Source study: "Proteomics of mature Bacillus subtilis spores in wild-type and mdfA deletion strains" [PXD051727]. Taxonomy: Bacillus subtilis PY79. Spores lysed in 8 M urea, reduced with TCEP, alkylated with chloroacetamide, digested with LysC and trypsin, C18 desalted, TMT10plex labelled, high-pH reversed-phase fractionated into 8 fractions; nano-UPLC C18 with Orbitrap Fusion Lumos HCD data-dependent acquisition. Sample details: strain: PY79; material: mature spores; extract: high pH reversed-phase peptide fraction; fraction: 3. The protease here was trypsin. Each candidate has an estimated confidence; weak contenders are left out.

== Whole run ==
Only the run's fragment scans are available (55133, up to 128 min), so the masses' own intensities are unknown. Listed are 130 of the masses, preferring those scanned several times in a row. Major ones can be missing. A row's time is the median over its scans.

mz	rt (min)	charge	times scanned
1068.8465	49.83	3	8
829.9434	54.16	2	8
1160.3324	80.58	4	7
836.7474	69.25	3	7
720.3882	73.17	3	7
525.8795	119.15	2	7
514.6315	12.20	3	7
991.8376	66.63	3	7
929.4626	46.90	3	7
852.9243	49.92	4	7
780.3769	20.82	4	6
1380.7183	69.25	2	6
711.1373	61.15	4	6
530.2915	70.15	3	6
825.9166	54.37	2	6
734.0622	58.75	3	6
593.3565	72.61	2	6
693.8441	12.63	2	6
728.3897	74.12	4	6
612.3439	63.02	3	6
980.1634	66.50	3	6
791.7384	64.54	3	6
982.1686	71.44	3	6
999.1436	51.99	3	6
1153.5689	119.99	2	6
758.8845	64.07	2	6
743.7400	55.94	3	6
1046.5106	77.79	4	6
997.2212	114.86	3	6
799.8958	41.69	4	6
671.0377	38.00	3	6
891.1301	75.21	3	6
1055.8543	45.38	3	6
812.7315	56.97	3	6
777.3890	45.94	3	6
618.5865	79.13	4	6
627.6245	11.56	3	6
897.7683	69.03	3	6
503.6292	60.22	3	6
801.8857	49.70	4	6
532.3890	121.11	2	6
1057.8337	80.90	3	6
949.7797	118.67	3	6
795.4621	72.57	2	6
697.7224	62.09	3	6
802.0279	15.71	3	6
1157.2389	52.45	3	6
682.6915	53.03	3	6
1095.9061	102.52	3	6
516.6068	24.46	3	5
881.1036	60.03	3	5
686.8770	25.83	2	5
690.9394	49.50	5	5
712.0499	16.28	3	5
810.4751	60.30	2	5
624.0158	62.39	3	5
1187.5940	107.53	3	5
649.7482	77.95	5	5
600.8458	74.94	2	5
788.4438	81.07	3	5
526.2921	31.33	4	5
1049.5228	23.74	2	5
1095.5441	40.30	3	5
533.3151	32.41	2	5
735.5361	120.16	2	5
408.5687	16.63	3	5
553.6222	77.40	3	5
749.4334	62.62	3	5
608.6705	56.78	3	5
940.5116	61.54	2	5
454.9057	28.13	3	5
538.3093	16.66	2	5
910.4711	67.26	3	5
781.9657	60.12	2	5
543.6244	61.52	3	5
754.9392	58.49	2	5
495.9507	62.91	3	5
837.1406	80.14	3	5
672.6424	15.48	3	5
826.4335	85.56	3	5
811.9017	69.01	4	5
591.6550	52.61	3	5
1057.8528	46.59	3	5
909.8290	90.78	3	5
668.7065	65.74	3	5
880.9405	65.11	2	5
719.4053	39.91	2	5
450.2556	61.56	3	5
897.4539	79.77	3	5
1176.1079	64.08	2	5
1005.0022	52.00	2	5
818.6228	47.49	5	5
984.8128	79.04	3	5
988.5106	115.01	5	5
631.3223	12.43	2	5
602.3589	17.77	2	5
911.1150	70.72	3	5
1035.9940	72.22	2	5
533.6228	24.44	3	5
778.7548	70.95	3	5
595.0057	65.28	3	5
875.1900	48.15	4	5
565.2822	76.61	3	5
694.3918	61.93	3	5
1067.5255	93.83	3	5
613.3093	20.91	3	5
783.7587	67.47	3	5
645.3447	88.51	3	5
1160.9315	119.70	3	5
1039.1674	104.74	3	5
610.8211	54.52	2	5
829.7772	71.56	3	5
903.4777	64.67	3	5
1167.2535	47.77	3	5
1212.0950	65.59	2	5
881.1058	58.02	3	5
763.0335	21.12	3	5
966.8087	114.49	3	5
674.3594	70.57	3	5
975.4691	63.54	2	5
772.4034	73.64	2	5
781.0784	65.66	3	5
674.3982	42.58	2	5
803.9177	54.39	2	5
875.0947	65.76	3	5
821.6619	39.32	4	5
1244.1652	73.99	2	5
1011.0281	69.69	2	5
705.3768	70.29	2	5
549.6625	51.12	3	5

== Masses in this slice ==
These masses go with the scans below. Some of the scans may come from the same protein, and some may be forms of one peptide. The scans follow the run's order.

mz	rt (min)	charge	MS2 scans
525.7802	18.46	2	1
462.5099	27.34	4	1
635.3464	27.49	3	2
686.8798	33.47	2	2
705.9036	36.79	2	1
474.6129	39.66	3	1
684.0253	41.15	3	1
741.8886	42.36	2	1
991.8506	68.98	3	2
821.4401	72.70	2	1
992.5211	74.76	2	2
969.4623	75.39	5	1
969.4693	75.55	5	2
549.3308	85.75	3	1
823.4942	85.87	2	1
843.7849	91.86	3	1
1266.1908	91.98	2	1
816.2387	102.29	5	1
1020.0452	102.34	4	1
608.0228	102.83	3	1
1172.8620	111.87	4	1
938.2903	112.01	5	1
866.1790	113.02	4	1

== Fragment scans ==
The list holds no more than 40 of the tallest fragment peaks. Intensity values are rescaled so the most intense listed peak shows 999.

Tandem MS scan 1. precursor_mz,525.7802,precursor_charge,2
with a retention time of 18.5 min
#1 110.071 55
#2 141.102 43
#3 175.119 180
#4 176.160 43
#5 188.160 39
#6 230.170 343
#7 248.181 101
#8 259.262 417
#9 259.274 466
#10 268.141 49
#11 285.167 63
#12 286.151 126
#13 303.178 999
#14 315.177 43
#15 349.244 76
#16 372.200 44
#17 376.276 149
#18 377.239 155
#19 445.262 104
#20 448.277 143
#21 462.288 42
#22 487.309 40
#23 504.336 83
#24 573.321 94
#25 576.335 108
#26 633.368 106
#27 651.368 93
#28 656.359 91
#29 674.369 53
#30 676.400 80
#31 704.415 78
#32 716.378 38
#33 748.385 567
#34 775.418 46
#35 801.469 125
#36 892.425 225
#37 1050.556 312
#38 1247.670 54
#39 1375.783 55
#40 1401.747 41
Ion assignments: 175.119 (y(1)); 303.178 (y(2)); 377.239 (b(1)); 448.277 (b(2)); 576.335 (b(3)); 748.385 (b(5)); 285.167 (y(2)-H2O); 286.151 (y(2)-NH3); 349.244 (a(1)); 1050.556 (prec); 230.170 (whole tag)
Leading candidate: [TMT6plex]-FAQGN[Deamidated]QR
Conf.: secure, 99%
Could also be: none close
Protein: Type II restriction enzyme BsuMI component YdiR (ydiR, O35025)

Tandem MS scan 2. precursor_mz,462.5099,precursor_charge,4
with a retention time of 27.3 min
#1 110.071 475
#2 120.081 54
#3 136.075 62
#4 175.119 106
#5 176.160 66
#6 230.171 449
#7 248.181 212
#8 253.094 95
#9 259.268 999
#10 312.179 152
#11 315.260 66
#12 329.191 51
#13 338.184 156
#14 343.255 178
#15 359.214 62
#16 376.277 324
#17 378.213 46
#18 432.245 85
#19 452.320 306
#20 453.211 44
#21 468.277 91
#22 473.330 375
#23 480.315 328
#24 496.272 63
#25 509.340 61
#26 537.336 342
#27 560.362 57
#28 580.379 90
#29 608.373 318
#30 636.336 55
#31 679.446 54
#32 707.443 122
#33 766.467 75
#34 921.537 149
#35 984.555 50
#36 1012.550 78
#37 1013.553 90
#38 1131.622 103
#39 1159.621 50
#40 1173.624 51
Ion assignments: 376.277 (y(1)); 473.330 (y(2)); 560.362 (y(3)); 343.255 (b(1)); 480.315 (b(2)); 537.336 (b(3)); 608.373 (b(4)); 707.443 (b(5)); 921.537 (b(7)); 1173.624 (b(9)); 329.191 (y(4)-NH3²⁺); 315.260 (a(1)); 452.320 (a(2)); 509.340 (a(3)); 580.379 (a(4)); 679.446 (a(5)); 253.094 (DH internal); 110.071 (imm. H); 230.171 (whole tag)
Leading candidate: [TMT6plex]-LHGAVVDHDNSPK[TMT6plex]
Conf.: secure, 99%
Could also be: none close
Protein: Beta-galactosidase GanA (ganA, O07012)

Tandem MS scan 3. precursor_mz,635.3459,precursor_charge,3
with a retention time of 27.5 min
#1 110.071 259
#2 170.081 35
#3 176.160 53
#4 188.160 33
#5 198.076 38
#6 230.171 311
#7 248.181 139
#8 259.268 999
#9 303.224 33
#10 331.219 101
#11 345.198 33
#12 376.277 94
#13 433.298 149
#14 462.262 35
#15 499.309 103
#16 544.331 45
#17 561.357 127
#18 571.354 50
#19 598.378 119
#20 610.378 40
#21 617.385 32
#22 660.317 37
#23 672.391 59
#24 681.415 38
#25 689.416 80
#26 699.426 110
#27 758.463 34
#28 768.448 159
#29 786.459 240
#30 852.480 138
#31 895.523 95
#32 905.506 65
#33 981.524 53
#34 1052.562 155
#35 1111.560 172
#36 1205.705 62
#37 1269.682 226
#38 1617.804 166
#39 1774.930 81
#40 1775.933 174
Ion assignments: 376.277 (y(1)); 433.298 (y(2)); 561.357 (y(3)); 689.416 (y(4)); 852.480 (y(5)); 981.524 (y(6)); 331.219 (b(1)); 499.309 (b(3)); 598.378 (b(4)); 699.426 (b(5)); 786.459 (b(6)); 462.262 (b(7)²⁺); 1052.562 (b(8)); 544.331 (y(3)-NH3); 672.391 (y(4)-NH3); 681.415 (b(5)-H2O); 768.448 (b(6)-H2O); 905.506 (b(7)-H2O); 303.224 (a(1)); 758.463 (a(6)); 110.071 (imm. H); 230.171 (whole tag)
Leading candidate: [TMT6plex]-TPAVTSHEYQQGK[TMT6plex]
Conf.: secure, 99%
Could also be: none close
Protein: Beta-galactosidase GanA (ganA, O07012)

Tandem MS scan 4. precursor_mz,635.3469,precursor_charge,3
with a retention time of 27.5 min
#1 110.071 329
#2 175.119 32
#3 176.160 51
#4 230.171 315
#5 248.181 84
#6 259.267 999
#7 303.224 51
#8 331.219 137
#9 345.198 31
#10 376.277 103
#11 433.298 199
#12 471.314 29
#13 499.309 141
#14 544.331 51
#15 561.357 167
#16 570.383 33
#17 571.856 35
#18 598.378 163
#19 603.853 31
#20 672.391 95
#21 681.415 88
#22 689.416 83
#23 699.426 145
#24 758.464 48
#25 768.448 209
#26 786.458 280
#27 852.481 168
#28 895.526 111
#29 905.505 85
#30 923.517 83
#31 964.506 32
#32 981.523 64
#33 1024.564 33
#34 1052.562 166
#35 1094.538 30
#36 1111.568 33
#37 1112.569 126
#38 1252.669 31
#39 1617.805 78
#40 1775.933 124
Same precursor as scan 3 and at about the same time. The peaks in common include scan 3's b(6), b(8), y(1), y(2), y(3), y(4), y(5) and y(6).
Ion assignments: 376.277 (y(1)); 433.298 (y(2)); 561.357 (y(3)); 689.416 (y(4)); 852.481 (y(5)); 981.523 (y(6)); 331.219 (b(1)); 499.309 (b(3)); 598.378 (b(4)); 699.426 (b(5)); 786.458 (b(6)); 923.517 (b(7)); 1052.562 (b(8)); 544.331 (y(3)-NH3); 672.391 (y(4)-NH3); 964.506 (y(6)-NH3); 681.415 (b(5)-H2O); 768.448 (b(6)-H2O); 905.505 (b(7)-H2O); 303.224 (a(1)); 471.314 (a(3)); 570.383 (a(4)); 758.464 (a(6)); 895.526 (a(7)); 1024.564 (a(8)); 110.071 (imm. H); 230.171 (whole tag)
Leading candidate: [TMT6plex]-TPAVTSHEYQQGK[TMT6plex]
Conf.: secure, 99%
Could also be: none close
Protein: Beta-galactosidase GanA (ganA, O07012)

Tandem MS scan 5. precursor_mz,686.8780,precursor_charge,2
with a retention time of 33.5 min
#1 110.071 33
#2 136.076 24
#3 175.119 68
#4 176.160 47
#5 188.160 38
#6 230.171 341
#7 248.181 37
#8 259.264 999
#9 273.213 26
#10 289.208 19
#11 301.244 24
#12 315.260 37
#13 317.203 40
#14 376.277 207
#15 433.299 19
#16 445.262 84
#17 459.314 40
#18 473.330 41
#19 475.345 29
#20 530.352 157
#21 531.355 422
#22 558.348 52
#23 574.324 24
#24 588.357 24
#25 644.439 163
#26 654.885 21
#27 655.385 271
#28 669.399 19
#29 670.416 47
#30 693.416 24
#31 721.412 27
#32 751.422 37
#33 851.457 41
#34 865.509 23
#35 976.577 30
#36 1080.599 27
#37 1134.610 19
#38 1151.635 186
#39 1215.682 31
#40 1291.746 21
Ion assignments: 376.277 (y(1)); 317.203 (b(1)); 445.262 (b(2)); 558.348 (b(3)); 721.412 (b(4)); 459.314 (y(2)-CH4SO); 588.357 (y(3)-CH4SO); 751.422 (y(4)-CH4SO); 289.208 (a(1)); 530.352 (a(3)); 693.416 (a(4)); 654.885 (prec-CH4SO²⁺); 136.076 (imm. Y); 230.171 (whole tag)
Leading candidate: [TMT6plex]-SQIYEM[Oxidation]K[TMT6plex]
Conf.: secure, 98%
Could also be: none close
Protein: Beta-galactosidase GanA (ganA, O07012)

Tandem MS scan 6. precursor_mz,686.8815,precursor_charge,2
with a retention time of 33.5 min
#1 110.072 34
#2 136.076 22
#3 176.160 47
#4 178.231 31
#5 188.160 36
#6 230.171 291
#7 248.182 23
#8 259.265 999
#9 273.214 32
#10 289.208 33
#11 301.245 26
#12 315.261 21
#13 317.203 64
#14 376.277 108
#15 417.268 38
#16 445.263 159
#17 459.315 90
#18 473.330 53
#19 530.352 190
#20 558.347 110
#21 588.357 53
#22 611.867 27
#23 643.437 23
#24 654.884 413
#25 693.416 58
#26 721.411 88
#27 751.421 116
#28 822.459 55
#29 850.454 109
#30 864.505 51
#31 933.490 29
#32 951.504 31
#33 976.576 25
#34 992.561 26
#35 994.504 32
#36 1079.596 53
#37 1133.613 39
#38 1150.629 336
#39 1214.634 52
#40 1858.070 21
Same precursor as scan 5 and at about the same time. Recurring here: that scan's b(1), b(2), b(3), b(4) and y(1).
Ion assignments: 376.277 (y(1)); 317.203 (b(1)); 445.263 (b(2)); 558.347 (b(3)); 721.411 (b(4)); 850.454 (b(5)); 459.315 (y(2)-CH4SO); 588.357 (y(3)-CH4SO); 751.421 (y(4)-CH4SO); 864.505 (y(5)-CH4SO); 992.561 (y(6)-CH4SO); 933.490 (b(6)-CH4SO); 289.208 (a(1)); 417.268 (a(2)); 530.352 (a(3)); 693.416 (a(4)); 822.459 (a(5)); 654.884 (prec-CH4SO²⁺); 136.076 (imm. Y); 230.171 (whole tag)
Leading candidate: [TMT6plex]-SQIYEM[Oxidation]K[TMT6plex]
Conf.: secure, 99%
Could also be: none close
Protein: Beta-galactosidase GanA (ganA, O07012)

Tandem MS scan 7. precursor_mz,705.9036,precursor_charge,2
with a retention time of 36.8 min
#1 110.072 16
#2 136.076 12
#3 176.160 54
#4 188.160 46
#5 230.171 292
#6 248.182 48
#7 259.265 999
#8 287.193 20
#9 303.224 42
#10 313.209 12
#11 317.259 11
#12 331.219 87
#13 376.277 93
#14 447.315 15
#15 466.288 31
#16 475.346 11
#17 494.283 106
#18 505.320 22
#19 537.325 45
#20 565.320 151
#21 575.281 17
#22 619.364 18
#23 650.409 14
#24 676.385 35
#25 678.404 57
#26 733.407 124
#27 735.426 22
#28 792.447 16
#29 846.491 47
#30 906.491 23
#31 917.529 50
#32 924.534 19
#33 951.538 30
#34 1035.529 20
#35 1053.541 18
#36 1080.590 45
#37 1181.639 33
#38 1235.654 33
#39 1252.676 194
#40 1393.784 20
Ion assignments: 376.277 (y(1)); 505.320 (y(2)); 619.364 (y(3)); 676.385 (y(4)); 733.407 (y(5)); 846.491 (y(6)); 917.529 (y(7)); 1080.590 (y(8)); 331.219 (b(1)); 494.283 (b(2)); 565.320 (b(3)); 678.404 (b(4)); 735.426 (b(5)); 792.447 (b(6)); 906.491 (b(7)); 1035.529 (b(8)); 303.224 (a(1)); 466.288 (a(2)); 537.325 (a(3)); 650.409 (a(4)); 136.076 (imm. Y); 230.171 (whole tag)
Leading candidate: [TMT6plex]-TYAIGGNEK[TMT6plex]
Conf.: secure, 99%
Could also be: none close
Protein: Ribose import permease protein RbsC (rbsC, P36948)

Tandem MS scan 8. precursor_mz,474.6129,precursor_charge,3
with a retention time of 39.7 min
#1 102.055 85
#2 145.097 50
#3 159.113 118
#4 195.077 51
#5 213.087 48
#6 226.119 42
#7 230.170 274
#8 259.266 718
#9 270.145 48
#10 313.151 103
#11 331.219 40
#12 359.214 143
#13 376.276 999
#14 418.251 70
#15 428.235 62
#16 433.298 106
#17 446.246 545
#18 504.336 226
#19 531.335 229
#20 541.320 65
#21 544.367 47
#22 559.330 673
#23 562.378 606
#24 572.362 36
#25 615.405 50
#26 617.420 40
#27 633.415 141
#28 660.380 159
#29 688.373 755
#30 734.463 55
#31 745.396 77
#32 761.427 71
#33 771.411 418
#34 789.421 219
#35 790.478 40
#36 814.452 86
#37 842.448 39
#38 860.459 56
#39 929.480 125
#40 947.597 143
Ion assignments: 376.276 (y(1)); 562.378 (y(3)); 633.415 (y(4)); 734.463 (y(5)); 359.214 (b(1)); 446.246 (b(2)); 559.330 (b(3)); 688.373 (b(4)); 789.421 (b(5)); 860.459 (b(6)); 544.367 (y(3)-H2O); 615.405 (y(4)-H2O); 428.235 (b(2)-H2O); 541.320 (b(3)-H2O); 771.411 (b(5)-H2O); 842.448 (b(6)-H2O); 929.480 (b(7)-H2O); 331.219 (a(1)); 418.251 (a(2)); 531.335 (a(3)); 660.380 (a(4)); 761.427 (a(5)); 102.055 (imm. E); 230.170 (whole tag)
Leading candidate: [TMT6plex]-ESLETASVK[TMT6plex]
Conf.: secure, 99%
Could also be: none close
Protein: General stress protein 20U (dps, P80879)

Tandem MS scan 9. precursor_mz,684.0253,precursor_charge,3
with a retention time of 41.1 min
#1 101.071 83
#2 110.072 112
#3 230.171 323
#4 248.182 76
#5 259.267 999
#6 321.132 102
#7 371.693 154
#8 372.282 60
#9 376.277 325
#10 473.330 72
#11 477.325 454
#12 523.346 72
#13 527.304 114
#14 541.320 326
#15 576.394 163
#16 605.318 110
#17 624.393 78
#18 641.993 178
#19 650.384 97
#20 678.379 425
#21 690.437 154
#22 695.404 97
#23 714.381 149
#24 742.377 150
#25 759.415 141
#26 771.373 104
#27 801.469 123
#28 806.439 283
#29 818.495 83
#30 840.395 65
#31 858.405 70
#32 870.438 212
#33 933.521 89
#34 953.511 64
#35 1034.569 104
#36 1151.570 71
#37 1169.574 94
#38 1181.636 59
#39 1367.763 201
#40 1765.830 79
Ion assignments: 376.277 (y(1)); 477.325 (y(2)); 576.394 (y(3)); 690.437 (y(4)); 818.495 (y(5)); 933.521 (y(6)); 1034.569 (y(7)); 1181.636 (y(8)); 801.469 (y(5)-NH3); 101.071 (imm. Q); 110.072 (imm. H); 230.171 (whole tag)
Leading candidate: [TMT6plex]-M[Oxidation]INHQFTDQNVTK[TMT6plex]
Conf.: probable, 90%
Could also be: none close
Protein: Spore germination protein-like protein YpzD (ypzD, O32013)

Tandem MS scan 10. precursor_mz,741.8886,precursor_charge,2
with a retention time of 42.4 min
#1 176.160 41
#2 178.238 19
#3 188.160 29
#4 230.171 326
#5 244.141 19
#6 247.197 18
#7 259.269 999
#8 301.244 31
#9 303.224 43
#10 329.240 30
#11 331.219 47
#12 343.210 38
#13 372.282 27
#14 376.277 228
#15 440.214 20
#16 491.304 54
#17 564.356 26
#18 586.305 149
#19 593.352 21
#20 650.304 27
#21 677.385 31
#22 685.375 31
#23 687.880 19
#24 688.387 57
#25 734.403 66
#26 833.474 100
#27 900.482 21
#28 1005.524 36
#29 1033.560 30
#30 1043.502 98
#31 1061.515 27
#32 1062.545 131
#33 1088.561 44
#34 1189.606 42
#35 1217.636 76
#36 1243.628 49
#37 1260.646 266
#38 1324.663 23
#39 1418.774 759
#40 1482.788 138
Ion assignments: 376.277 (y(1)); 491.304 (y(2)); 677.385 (y(3)); 734.403 (y(4)); 833.474 (y(5)); 1005.524 (y(7)); 331.219 (b(1)); 650.304 (b(4)); 1088.561 (y(8)-CH4SO); 586.305 (b(4)-CH4SO); 685.375 (b(5)-CH4SO); 1043.502 (b(8)-CH4SO); 303.224 (a(1)); 230.171 (whole tag)
Leading candidate: [TMT6plex]-TM[Oxidation]GDVGWDK[TMT6plex]
Conf.: probable, 90%
Could also be: none close
Protein: Thioredoxin-like protein SkfH (skfH, O31430)

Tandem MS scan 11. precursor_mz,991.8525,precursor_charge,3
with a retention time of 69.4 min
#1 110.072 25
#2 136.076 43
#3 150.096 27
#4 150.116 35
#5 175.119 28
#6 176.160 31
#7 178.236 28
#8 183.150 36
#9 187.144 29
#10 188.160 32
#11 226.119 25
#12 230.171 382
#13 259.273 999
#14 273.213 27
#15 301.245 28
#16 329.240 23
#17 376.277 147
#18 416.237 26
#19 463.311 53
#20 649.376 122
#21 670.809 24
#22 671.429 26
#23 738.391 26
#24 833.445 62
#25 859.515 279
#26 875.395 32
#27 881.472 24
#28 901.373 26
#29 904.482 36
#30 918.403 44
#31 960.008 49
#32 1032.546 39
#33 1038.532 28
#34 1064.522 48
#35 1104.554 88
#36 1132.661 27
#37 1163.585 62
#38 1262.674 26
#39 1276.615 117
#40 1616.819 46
Ion assignments: no assignments
Leading candidate: no peptide assigned

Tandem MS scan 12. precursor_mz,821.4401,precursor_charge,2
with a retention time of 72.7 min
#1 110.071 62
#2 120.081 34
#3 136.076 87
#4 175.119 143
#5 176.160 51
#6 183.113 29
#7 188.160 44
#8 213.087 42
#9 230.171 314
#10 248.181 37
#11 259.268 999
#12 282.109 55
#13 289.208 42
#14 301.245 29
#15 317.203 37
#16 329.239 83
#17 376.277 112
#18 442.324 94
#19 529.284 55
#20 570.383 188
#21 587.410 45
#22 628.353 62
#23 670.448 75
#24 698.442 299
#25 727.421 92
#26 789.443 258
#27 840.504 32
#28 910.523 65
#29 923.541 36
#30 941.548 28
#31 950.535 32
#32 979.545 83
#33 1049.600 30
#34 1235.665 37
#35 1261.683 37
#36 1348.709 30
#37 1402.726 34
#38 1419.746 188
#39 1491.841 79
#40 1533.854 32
Ion assignments: 175.119 (y(1)); 950.535 (y(8)); 1049.600 (y(9)); 317.203 (b(1)); 1261.683 (y(11)-CH4SO); 529.284 (b(3)-CH4SO); 628.353 (b(4)-CH4SO); 727.421 (b(5)-CH4SO); 840.504 (b(6)-CH4SO); 941.548 (b(7)-CH4SO); 289.208 (a(1)); 789.443 (prec-CH4SO²⁺); 136.076 (imm. Y); 230.171 (whole tag)
Leading candidate: [TMT6plex]-SM[Oxidation]EVVLTYALDR
Conf.: probable, 90%
Could also be: none close
Protein: Thioredoxin-like protein SkfH (skfH, O31430)

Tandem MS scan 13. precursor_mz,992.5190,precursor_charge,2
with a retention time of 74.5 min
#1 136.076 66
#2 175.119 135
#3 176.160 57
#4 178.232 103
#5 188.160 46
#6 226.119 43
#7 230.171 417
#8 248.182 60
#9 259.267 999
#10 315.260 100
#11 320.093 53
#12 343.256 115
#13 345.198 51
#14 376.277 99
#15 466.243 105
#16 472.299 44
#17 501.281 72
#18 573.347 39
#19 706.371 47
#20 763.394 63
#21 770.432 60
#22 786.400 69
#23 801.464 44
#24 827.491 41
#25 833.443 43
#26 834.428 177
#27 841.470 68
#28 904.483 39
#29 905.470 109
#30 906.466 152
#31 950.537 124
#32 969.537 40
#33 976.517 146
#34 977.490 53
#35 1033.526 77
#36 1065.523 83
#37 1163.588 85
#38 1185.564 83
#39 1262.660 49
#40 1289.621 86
Ion assignments: 175.119 (y(1)); 466.243 (y(3)); 343.256 (b(1)); 827.491 (b(5)); 315.260 (a(1)); 136.076 (imm. Y); 230.171 (whole tag)
Leading candidate: [TMT6plex]-LLENQYTQIADYQR
Conf.: probable, 90%
Could also be: none close
Protein: Gluconokinase (gntK, P12011)

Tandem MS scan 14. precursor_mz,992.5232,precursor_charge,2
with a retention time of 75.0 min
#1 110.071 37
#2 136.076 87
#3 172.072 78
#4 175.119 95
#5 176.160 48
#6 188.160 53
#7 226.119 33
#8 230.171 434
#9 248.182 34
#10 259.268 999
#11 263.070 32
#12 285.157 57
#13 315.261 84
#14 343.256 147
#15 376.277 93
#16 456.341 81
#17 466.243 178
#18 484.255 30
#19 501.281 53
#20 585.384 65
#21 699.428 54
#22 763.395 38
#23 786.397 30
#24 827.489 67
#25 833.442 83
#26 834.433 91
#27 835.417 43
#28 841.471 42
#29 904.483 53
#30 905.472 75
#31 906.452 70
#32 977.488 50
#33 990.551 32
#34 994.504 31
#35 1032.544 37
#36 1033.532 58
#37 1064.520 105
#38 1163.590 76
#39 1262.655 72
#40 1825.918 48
The same precursor as scan 13. The peaks in common include scan 13's b(1), b(5), y(1) and y(3).
Ion assignments: 175.119 (y(1)); 466.243 (y(3)); 994.504 (y(8)); 343.256 (b(1)); 456.341 (b(2)); 585.384 (b(3)); 699.428 (b(4)); 827.489 (b(5)); 990.551 (b(6)); 315.261 (a(1)); 136.076 (imm. Y); 230.171 (whole tag)
Leading candidate: [TMT6plex]-LLENQYTQIADYQR
Conf.: secure, 99%
Could also be: none close
Protein: Gluconokinase (gntK, P12011)

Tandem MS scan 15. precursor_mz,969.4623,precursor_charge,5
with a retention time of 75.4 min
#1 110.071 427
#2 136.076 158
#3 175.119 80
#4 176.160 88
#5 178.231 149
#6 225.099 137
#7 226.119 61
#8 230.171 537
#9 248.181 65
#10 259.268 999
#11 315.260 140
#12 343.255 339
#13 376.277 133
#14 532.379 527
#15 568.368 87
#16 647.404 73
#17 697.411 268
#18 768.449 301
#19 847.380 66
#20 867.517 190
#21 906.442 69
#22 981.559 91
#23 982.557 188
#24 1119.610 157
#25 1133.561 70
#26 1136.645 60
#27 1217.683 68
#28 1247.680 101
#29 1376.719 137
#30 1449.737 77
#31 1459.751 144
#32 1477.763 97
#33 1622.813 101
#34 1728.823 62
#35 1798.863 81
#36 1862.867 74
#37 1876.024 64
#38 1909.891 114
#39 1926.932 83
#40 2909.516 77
Ion assignments: 175.119 (y(1)); 532.379 (y(2)); 343.255 (b(1)); 568.368 (b(3)); 697.411 (b(4)); 768.449 (b(5)); 867.517 (b(6)); 981.559 (b(7)); 1622.813 (b(12)-NH3); 315.260 (a(1)); 225.099 (SH internal); 226.119 (PQ internal); 110.071 (imm. H); 136.076 (imm. Y); 230.171 (whole tag)
Leading candidate: [TMT6plex]-LPQEAVNHQETYLNQDELTSHIQAYDEQM[Oxidation]SEYM[Oxidation]NK[TMT6plex]R
Conf.: probable, 90%
Could also be: none close
Protein: FMN reductase [NAD(P)H] (nfrA2, P94424)

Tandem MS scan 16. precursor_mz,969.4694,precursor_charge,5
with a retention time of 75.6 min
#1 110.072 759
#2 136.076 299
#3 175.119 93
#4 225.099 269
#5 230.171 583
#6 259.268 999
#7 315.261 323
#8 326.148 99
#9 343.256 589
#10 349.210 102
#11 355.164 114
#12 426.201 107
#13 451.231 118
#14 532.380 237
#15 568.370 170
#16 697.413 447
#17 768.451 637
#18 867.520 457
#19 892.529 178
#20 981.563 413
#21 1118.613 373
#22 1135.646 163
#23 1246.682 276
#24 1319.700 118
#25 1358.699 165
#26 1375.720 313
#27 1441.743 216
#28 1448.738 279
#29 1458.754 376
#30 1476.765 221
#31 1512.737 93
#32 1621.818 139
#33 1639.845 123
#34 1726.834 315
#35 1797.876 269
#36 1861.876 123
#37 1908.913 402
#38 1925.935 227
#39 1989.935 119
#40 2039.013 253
Same precursor as scan 15 and at about the same time. Recurring here: that scan's b(1), b(3), b(4), b(5), b(6), b(7), y(1) and y(2).
Ion assignments: 175.119 (y(1)); 532.380 (y(2)); 343.256 (b(1)); 568.370 (b(3)); 697.413 (b(4)); 768.451 (b(5)); 867.520 (b(6)); 981.563 (b(7)); 1118.613 (b(8)); 1246.682 (b(9)); 1375.720 (b(10)); 1476.765 (b(11)); 1639.845 (b(12)); 892.529 (y(5)-CH4SO); 1512.737 (y(10)-CH4SO); 1861.876 (y(13)-CH4SO); 1989.935 (y(14)-CH4SO); 1358.699 (b(10)-NH3); 1458.754 (b(11)-H2O); 1621.818 (b(12)-H2O); 315.261 (a(1)); 225.099 (SH internal); 326.148 (TSH internal); 355.164 (PQE internal); 426.201 (PQEA internal); 110.072 (imm. H); 136.076 (imm. Y); 230.171 (whole tag)
Leading candidate: [TMT6plex]-LPQEAVNHQETYLNQDELTSHIQAYDEQM[Oxidation]SEYM[Oxidation]NK[TMT6plex]R
Conf.: probable, 90%
Could also be: none close
Protein: FMN reductase [NAD(P)H] (nfrA2, P94424)

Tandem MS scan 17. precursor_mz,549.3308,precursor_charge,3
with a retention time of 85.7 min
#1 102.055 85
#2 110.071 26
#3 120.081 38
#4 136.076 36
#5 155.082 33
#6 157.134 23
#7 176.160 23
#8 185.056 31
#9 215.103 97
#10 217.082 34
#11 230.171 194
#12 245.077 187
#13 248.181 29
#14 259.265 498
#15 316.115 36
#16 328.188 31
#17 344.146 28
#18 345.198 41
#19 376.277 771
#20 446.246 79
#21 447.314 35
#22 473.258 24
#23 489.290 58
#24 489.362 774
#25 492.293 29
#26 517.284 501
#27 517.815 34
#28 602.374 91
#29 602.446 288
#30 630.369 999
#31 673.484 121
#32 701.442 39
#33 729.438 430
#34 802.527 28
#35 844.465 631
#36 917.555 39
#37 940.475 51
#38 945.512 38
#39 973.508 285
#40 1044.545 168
Ion assignments: 376.277 (y(1)); 489.362 (y(2)); 602.446 (y(3)); 673.484 (y(4)); 802.527 (y(5)); 917.555 (y(6)); 345.198 (b(1)); 446.246 (b(2)); 517.284 (b(3)); 630.369 (b(4)); 729.438 (b(5)); 844.465 (b(6)); 973.508 (b(7)); 1044.545 (b(8)); 489.290 (a(3)); 602.374 (a(4)); 701.442 (a(5)); 945.512 (a(7)); 215.103 (VD internal); 217.082 (DE-CO internal); 245.077 (DE internal); 316.115 (DEA internal); 328.188 (LVD internal); 344.146 (VDE internal); 102.055 (imm. E); 230.171 (whole tag)
Leading candidate: [TMT6plex]-DTALVDEALLK[TMT6plex]
Conf.: secure, 99%
Could also be: none close
Protein: PTS system N-acetylglucosamine-specific EIICB component (nagP, O34521)

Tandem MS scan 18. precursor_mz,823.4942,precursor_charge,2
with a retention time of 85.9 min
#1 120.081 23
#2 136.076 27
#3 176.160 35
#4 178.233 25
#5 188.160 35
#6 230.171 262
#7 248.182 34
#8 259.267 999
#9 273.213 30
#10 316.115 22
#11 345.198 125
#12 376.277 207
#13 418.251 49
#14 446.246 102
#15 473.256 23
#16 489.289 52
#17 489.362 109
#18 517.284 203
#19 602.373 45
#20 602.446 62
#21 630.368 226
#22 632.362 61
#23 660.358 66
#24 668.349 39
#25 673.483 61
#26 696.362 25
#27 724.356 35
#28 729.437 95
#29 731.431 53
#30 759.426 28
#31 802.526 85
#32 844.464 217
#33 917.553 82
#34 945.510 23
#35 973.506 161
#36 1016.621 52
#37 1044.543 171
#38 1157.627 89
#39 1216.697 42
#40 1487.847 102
Same neutral mass as scan 17, in a different charge state and at about the same time. Shared peaks include scan 17's b(7), b(8), y(1), y(2), y(3), y(4), y(5) and y(6).
Ion assignments: 376.277 (y(1)); 489.362 (y(2)); 602.446 (y(3)); 673.483 (y(4)); 802.526 (y(5)); 917.553 (y(6)); 1016.621 (y(7)); 345.198 (b(1)); 446.246 (b(2)); 517.284 (b(3)); 630.368 (b(4)); 729.437 (b(5)); 844.464 (b(6)); 973.506 (b(7)); 1044.543 (b(8)); 1157.627 (b(9)); 418.251 (a(2)); 489.289 (a(3)); 602.373 (a(4)); 945.510 (a(7)); 316.115 (DEA internal); 230.171 (whole tag)
Leading candidate: [TMT6plex]-DTALVDEALLK[TMT6plex]
Conf.: secure, 99%
Could also be: none close
Protein: PTS system N-acetylglucosamine-specific EIICB component (nagP, O34521)

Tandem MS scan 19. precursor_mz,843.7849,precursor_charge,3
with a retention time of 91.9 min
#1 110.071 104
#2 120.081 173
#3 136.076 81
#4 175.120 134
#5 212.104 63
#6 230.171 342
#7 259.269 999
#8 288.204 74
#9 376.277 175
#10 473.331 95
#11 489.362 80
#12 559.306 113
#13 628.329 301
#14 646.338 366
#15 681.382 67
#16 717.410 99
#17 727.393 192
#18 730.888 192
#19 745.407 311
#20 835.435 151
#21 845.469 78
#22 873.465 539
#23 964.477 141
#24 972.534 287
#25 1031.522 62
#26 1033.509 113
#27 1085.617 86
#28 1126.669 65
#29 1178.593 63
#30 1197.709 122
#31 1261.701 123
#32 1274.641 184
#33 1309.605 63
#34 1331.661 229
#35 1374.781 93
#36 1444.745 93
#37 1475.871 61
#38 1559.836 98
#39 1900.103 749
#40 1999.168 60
Ion assignments: 175.120 (y(1)); 288.204 (y(2)); 835.435 (y(7)); 964.477 (y(8)); 1274.641 (y(11)); 1331.661 (y(12)); 1444.745 (y(13)); 559.306 (b(4)); 646.338 (b(5)); 745.407 (b(6)); 873.465 (b(7)); 972.534 (b(8)); 1085.617 (b(9)); 628.329 (b(5)-H2O); 727.393 (b(6)-H2O); 717.410 (a(6)); 845.469 (a(7)); 212.104 (PN internal); 120.081 (imm. F); 230.171 (whole tag)
Leading candidate: [TMT6plex]-SGGQSVQVIIGPNVEFAAEELR
Conf.: secure, 99%
Could also be: none close
Protein: PTS system N-acetylglucosamine-specific EIICB component (nagP, O34521)

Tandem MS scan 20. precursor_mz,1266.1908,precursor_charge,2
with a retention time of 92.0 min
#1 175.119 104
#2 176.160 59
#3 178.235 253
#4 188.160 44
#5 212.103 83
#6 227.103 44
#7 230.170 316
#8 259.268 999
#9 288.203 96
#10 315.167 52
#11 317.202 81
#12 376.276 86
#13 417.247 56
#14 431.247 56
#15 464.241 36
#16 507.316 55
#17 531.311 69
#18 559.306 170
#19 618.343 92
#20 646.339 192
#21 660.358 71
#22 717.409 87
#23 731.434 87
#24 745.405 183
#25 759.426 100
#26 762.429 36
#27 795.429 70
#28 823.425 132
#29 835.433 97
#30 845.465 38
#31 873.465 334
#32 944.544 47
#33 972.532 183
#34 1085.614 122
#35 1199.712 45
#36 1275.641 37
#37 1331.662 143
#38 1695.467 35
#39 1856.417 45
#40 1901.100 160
Ion assignments: 175.119 (y(1)); 288.203 (y(2)); 417.247 (y(3)); 835.433 (y(7)); 1331.662 (y(12)); 317.202 (b(1)); 431.247 (b(3)); 559.306 (b(4)); 646.339 (b(5)); 745.405 (b(6)); 873.465 (b(7)); 972.532 (b(8)); 1085.614 (b(9)); 531.311 (a(4)); 618.343 (a(5)); 717.409 (a(6)); 845.465 (a(7)); 944.544 (a(8)); 315.167 (QSV internal); 230.170 (whole tag)
Leading candidate: [TMT6plex]-SGGQSVQVIIGPNVEFAAEELR picked at isotope +2
Conf.: secure, 99%
Could also be: none close
Protein: PTS system N-acetylglucosamine-specific EIICB component (nagP, O34521)

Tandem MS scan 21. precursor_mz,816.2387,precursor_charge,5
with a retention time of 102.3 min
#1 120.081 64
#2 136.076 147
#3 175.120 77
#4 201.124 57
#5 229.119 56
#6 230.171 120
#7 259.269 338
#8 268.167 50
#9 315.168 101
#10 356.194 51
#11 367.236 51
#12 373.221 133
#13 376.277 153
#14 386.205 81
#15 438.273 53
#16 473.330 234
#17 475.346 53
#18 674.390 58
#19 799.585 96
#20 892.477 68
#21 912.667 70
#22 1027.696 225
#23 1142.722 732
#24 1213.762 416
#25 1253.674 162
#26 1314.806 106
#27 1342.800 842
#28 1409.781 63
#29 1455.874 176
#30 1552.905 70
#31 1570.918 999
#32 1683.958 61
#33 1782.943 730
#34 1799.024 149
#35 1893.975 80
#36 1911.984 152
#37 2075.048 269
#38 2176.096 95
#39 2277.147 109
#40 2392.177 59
Ion assignments: 175.120 (y(1)); 373.221 (y(3)); 1253.674 (y(11)); 1409.781 (y(12)); 1782.943 (y(15)); 1911.984 (y(16)); 2075.048 (y(17)); 2176.096 (y(18)); 2277.147 (y(19)); 2392.177 (y(20)); 799.585 (b(3)); 912.667 (b(4)); 1027.696 (b(5)); 1142.722 (b(6)); 1213.762 (b(7)); 1342.800 (b(8)); 1455.874 (b(9)); 1570.918 (b(10)); 1799.024 (b(12)); 356.194 (y(3)-NH3); 1893.975 (y(16)-H2O); 1552.905 (b(10)-H2O); 1314.806 (a(8)); 201.124 (LD-CO internal); 229.119 (LD internal); 268.167 (PLG internal); 120.081 (imm. F); 136.076 (imm. Y); 230.171 (whole tag)
Leading candidate: [TMT6plex]-K[TMT6plex]VLLDDAELDLDTTYEPFERPLGEELLEPTR picked at isotope +2
Conf.: secure, 99%
Could also be: none close
Protein: Phosphoribosylformylglycinamidine cyclo-ligase (purM, P12043)

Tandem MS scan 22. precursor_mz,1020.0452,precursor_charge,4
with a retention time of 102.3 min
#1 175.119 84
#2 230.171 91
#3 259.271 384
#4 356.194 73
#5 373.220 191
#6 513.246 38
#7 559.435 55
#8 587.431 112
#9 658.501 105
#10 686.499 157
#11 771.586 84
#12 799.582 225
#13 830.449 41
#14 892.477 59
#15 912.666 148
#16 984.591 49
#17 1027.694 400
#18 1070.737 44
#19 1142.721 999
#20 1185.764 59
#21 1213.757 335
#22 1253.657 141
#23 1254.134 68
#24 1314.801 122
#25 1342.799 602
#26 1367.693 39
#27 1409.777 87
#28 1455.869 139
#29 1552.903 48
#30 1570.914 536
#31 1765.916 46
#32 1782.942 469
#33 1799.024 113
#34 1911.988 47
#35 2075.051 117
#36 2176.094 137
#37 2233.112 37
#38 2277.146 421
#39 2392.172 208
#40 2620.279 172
Ion assignments: 175.119 (y(1)); 373.220 (y(3)); 1409.777 (y(12)); 1782.942 (y(15)); 1911.988 (y(16)); 2075.051 (y(17)); 2176.094 (y(18)); 2277.146 (y(19)); 2392.172 (y(20)); 2620.279 (y(22)); 587.431 (b(1)); 686.499 (b(2)); 799.582 (b(3)); 912.666 (b(4)); 1027.694 (b(5)); 1142.721 (b(6)); 1213.757 (b(7)); 1342.799 (b(8)); 1570.914 (b(10)); 1799.024 (b(12)); 356.194 (y(3)-NH3); 1765.916 (y(15)-NH3); 1552.903 (b(10)-H2O); 559.435 (a(1)); 658.501 (a(2)); 771.586 (a(3)); 1185.764 (a(7)); 1314.801 (a(8)); 230.171 (whole tag)
Leading candidate: [TMT6plex]-K[TMT6plex]VLLDDAELDLDTTYEPFERPLGEELLEPTR picked at isotope +2
Conf.: secure, 99%
Could also be: none close
Protein: Phosphoribosylformylglycinamidine cyclo-ligase (purM, P12043)

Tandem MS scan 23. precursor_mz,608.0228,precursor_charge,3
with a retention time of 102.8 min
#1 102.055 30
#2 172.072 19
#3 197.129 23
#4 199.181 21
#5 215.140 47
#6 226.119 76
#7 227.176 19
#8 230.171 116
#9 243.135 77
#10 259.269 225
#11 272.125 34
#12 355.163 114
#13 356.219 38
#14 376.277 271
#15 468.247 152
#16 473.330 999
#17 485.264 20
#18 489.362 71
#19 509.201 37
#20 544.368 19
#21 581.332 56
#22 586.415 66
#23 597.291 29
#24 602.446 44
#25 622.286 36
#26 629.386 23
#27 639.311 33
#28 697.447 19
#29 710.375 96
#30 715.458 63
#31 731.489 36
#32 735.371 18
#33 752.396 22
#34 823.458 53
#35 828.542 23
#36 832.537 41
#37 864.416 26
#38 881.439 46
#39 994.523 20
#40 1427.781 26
Ion assignments: 376.277 (y(1)); 473.330 (y(2)); 586.415 (y(3)); 715.458 (y(4)); 828.542 (y(5)); 172.072 (b(2)); 639.311 (b(6)); 752.396 (b(7)); 881.439 (b(8)); 994.523 (b(9)); 697.447 (y(4)-H2O); 509.201 (b(5)-NH3); 622.286 (b(6)-NH3); 735.371 (b(7)-NH3); 864.416 (b(8)-NH3); 199.181 (LI-CO internal); 215.140 (EL-CO internal); 226.119 (PQ internal); 227.176 (LI internal); 243.135 (EL internal); 355.163 (PQE internal); 356.219 (ELI internal); 468.247 (PQEL internal); 485.264 (ELIE internal); 581.332 (PQELI internal); 710.375 (PQELIE internal); 102.055 (imm. E); 230.171 (whole tag)
Leading candidate: GNPQELIELLELPK[TMT6plex]
Conf.: secure, 99%
Could also be: none close
Protein: FMN reductase [NAD(P)H] (nfrA2, P94424)

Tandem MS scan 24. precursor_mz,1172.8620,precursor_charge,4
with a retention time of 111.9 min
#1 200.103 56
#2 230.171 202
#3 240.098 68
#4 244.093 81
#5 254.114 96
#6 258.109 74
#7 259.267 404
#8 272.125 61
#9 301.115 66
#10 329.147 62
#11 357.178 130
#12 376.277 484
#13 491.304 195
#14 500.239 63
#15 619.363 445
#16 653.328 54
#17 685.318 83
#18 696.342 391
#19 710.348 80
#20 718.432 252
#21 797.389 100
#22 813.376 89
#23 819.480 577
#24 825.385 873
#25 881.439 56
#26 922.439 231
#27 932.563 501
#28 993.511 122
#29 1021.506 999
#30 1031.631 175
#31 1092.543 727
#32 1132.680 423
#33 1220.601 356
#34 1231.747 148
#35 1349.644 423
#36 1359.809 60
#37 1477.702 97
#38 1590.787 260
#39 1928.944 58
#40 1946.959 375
Ion assignments: 376.277 (y(1)); 491.304 (y(2)); 619.363 (y(3)); 718.432 (y(4)); 819.480 (y(5)); 932.563 (y(6)); 1031.631 (y(7)); 1132.680 (y(8)); 1231.747 (y(9)); 1359.809 (y(10)); 696.342 (b(4)); 825.385 (b(5)); 922.439 (b(6)); 1021.506 (b(7)); 1092.543 (b(8)); 1220.601 (b(9)); 1349.644 (b(10)); 1477.702 (b(11)); 1590.787 (b(12)); 1946.959 (b(15)); 1928.944 (b(15)-H2O); 797.389 (a(5)); 993.511 (a(7)); 200.103 (AQ internal); 240.098 (QE-H2O internal); 244.093 (DQ internal); 254.114 (PSS-H2O internal); 258.109 (QE internal); 272.125 (PSS internal); 301.115 (N[Deamidated]GQ internal); 329.147 (AQE internal); 357.178 (QLD internal); 500.239 (PSSIN[Deamidated] internal); 653.328 (PVAQEQ internal); 230.171 (whole tag)
Leading candidate: [TMT6plex]-SYTDEPVAQEQLDQIIEAVQSAPSSIN[Deamidated]GQQVTVITVQDK[TMT6plex]
Conf.: favoured, 65%
Could also be: [TMT6plex]-SYTDEPVAQEQLDQIIEAVQSAPSSINGQQVTVITVQDK[TMT6plex] picked at isotope +1 [outside chance, 20%]
Either deamidation, or the instrument picked a heavier isotope.
Protein: FMN reductase [NAD(P)H] (nfrA2, P94424)

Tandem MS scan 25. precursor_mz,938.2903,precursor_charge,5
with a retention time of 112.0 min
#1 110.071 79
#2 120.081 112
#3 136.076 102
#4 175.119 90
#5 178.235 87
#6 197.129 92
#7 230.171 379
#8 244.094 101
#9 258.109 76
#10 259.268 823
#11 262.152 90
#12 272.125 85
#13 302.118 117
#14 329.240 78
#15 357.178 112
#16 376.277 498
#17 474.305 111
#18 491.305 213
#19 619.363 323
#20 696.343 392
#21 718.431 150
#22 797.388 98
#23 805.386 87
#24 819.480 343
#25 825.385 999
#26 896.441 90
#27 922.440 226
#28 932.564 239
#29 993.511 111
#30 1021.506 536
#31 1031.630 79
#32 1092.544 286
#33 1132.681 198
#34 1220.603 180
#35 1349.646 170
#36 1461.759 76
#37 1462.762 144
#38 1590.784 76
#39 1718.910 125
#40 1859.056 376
Ion assignments: 376.277 (y(1)); 491.305 (y(2)); 619.363 (y(3)); 718.431 (y(4)); 819.480 (y(5)); 932.564 (y(6)); 1031.630 (y(7)); 1132.681 (y(8)); 1859.056 (y(15)); 696.343 (b(4)); 825.385 (b(5)); 922.440 (b(6)); 1021.506 (b(7)); 1092.544 (b(8)); 1220.603 (b(9)); 1349.646 (b(10)); 1590.784 (b(12)); 797.388 (a(5)); 993.511 (a(7)); 197.129 (PV internal); 244.094 (DQ internal); 258.109 (QE internal); 272.125 (PSS internal); 357.178 (QLD internal); 136.076 (imm. Y); 230.171 (whole tag)
Leading candidate: [TMT6plex]-SYTDEPVAQEQLDQIIEAVQSAPSSINGQQVTVITVQDK[TMT6plex]
Conf.: probable, 90%
Could also be: none close
Protein: FMN reductase [NAD(P)H] (nfrA2, P94424)

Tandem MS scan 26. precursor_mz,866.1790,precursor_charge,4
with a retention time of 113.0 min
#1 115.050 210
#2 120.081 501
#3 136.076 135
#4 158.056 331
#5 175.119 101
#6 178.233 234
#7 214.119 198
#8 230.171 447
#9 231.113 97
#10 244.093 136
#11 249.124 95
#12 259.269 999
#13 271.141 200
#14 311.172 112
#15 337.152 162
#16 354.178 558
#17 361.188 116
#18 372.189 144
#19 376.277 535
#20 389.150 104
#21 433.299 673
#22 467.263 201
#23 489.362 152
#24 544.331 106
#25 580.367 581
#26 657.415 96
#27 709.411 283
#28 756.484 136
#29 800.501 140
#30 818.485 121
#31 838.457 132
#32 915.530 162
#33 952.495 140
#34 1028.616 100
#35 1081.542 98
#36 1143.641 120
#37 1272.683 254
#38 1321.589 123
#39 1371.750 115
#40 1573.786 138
Ion assignments: 376.277 (y(1)); 489.362 (y(2)); 818.485 (y(5)); 120.081 (imm. F); 136.076 (imm. Y); 230.171 (whole tag)
Leading candidate: [TMT6plex]-EAAGNETAEQM[Oxidation]VQSVYDDFTVIAEELK[TMT6plex]
Conf.: uncertain, 60%
Could also be: none close
Protein: General stress protein 20U (dps, P80879), if the peptide is right

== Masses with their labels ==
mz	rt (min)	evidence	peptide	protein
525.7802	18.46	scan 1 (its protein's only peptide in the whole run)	[TMT6plex]-FAQGN[Deamidated]QR	ydiR (rests on one peptide)
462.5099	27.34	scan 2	[TMT6plex]-LHGAVVDHDNSPK[TMT6plex]	ganA
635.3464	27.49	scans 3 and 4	[TMT6plex]-TPAVTSHEYQQGK[TMT6plex]	ganA
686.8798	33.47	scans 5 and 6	[TMT6plex]-SQIYEM[Oxidation]K[TMT6plex]	ganA
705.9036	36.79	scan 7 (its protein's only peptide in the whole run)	[TMT6plex]-TYAIGGNEK[TMT6plex]	rbsC (rests on one peptide)
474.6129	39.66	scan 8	[TMT6plex]-ESLETASVK[TMT6plex]	dps
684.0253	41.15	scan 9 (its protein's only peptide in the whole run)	[TMT6plex]-M[Oxidation]INHQFTDQNVTK[TMT6plex]	ypzD (rests on one peptide)
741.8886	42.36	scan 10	[TMT6plex]-TM[Oxidation]GDVGWDK[TMT6plex]	skfH
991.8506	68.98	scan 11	unknown	-
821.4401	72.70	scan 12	[TMT6plex]-SM[Oxidation]EVVLTYALDR	skfH
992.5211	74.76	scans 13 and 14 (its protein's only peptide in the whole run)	[TMT6plex]-LLENQYTQIADYQR	gntK (rests on one peptide)
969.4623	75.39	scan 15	[TMT6plex]-LPQEAVNHQETYLNQDELTSHIQAYDEQM[Oxidation]SEYM[Oxidation]NK[TMT6plex]R	nfrA2
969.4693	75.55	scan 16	[TMT6plex]-LPQEAVNHQETYLNQDELTSHIQAYDEQM[Oxidation]SEYM[Oxidation]NK[TMT6plex]R	nfrA2
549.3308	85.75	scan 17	[TMT6plex]-DTALVDEALLK[TMT6plex]	nagP
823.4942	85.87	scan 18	[TMT6plex]-DTALVDEALLK[TMT6plex]	nagP
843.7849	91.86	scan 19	[TMT6plex]-SGGQSVQVIIGPNVEFAAEELR	nagP
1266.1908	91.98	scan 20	[TMT6plex]-SGGQSVQVIIGPNVEFAAEELR picked at isotope +2	nagP
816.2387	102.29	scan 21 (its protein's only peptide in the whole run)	[TMT6plex]-K[TMT6plex]VLLDDAELDLDTTYEPFERPLGEELLEPTR picked at isotope +2	purM (rests on one peptide)
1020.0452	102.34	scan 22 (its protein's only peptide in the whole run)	[TMT6plex]-K[TMT6plex]VLLDDAELDLDTTYEPFERPLGEELLEPTR picked at isotope +2	purM (rests on one peptide)
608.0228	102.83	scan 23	GNPQELIELLELPK[TMT6plex]	nfrA2
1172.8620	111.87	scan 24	[TMT6plex]-SYTDEPVAQEQLDQIIEAVQSAPSSIN[Deamidated]GQQVTVITVQDK[TMT6plex] (uncertain)	nfrA2
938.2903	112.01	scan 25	[TMT6plex]-SYTDEPVAQEQLDQIIEAVQSAPSSINGQQVTVITVQDK[TMT6plex]	nfrA2
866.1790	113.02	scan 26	[TMT6plex]-EAAGNETAEQM[Oxidation]VQSVYDDFTVIAEELK[TMT6plex] (uncertain)	dps, if the peptide is right

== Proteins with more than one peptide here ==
- Scans 2, 3, 4, 5 and 6: 3 peptides of Beta-galactosidase GanA (ganA, O07012). These scans cover residues 358-370, 533-539 and 564-576 of its 672 residues.
- Scans 10 and 12: 2 peptides of Thioredoxin-like protein SkfH (skfH, O31430). These scans cover residues 75-86 and 125-133 of its 141 residues.
- Scans 15, 16, 23, 24 and 25: 3 peptides of FMN reductase [NAD(P)H] (nfrA2, P94424). These scans cover residues 16-54, 140-153 and 176-211 of its 249 residues.
- Scans 17, 18, 19 and 20: 2 peptides of PTS system N-acetylglucosamine-specific EIICB component (nagP, O34521). These scans cover residues 407-417 and 427-448 of its 452 residues.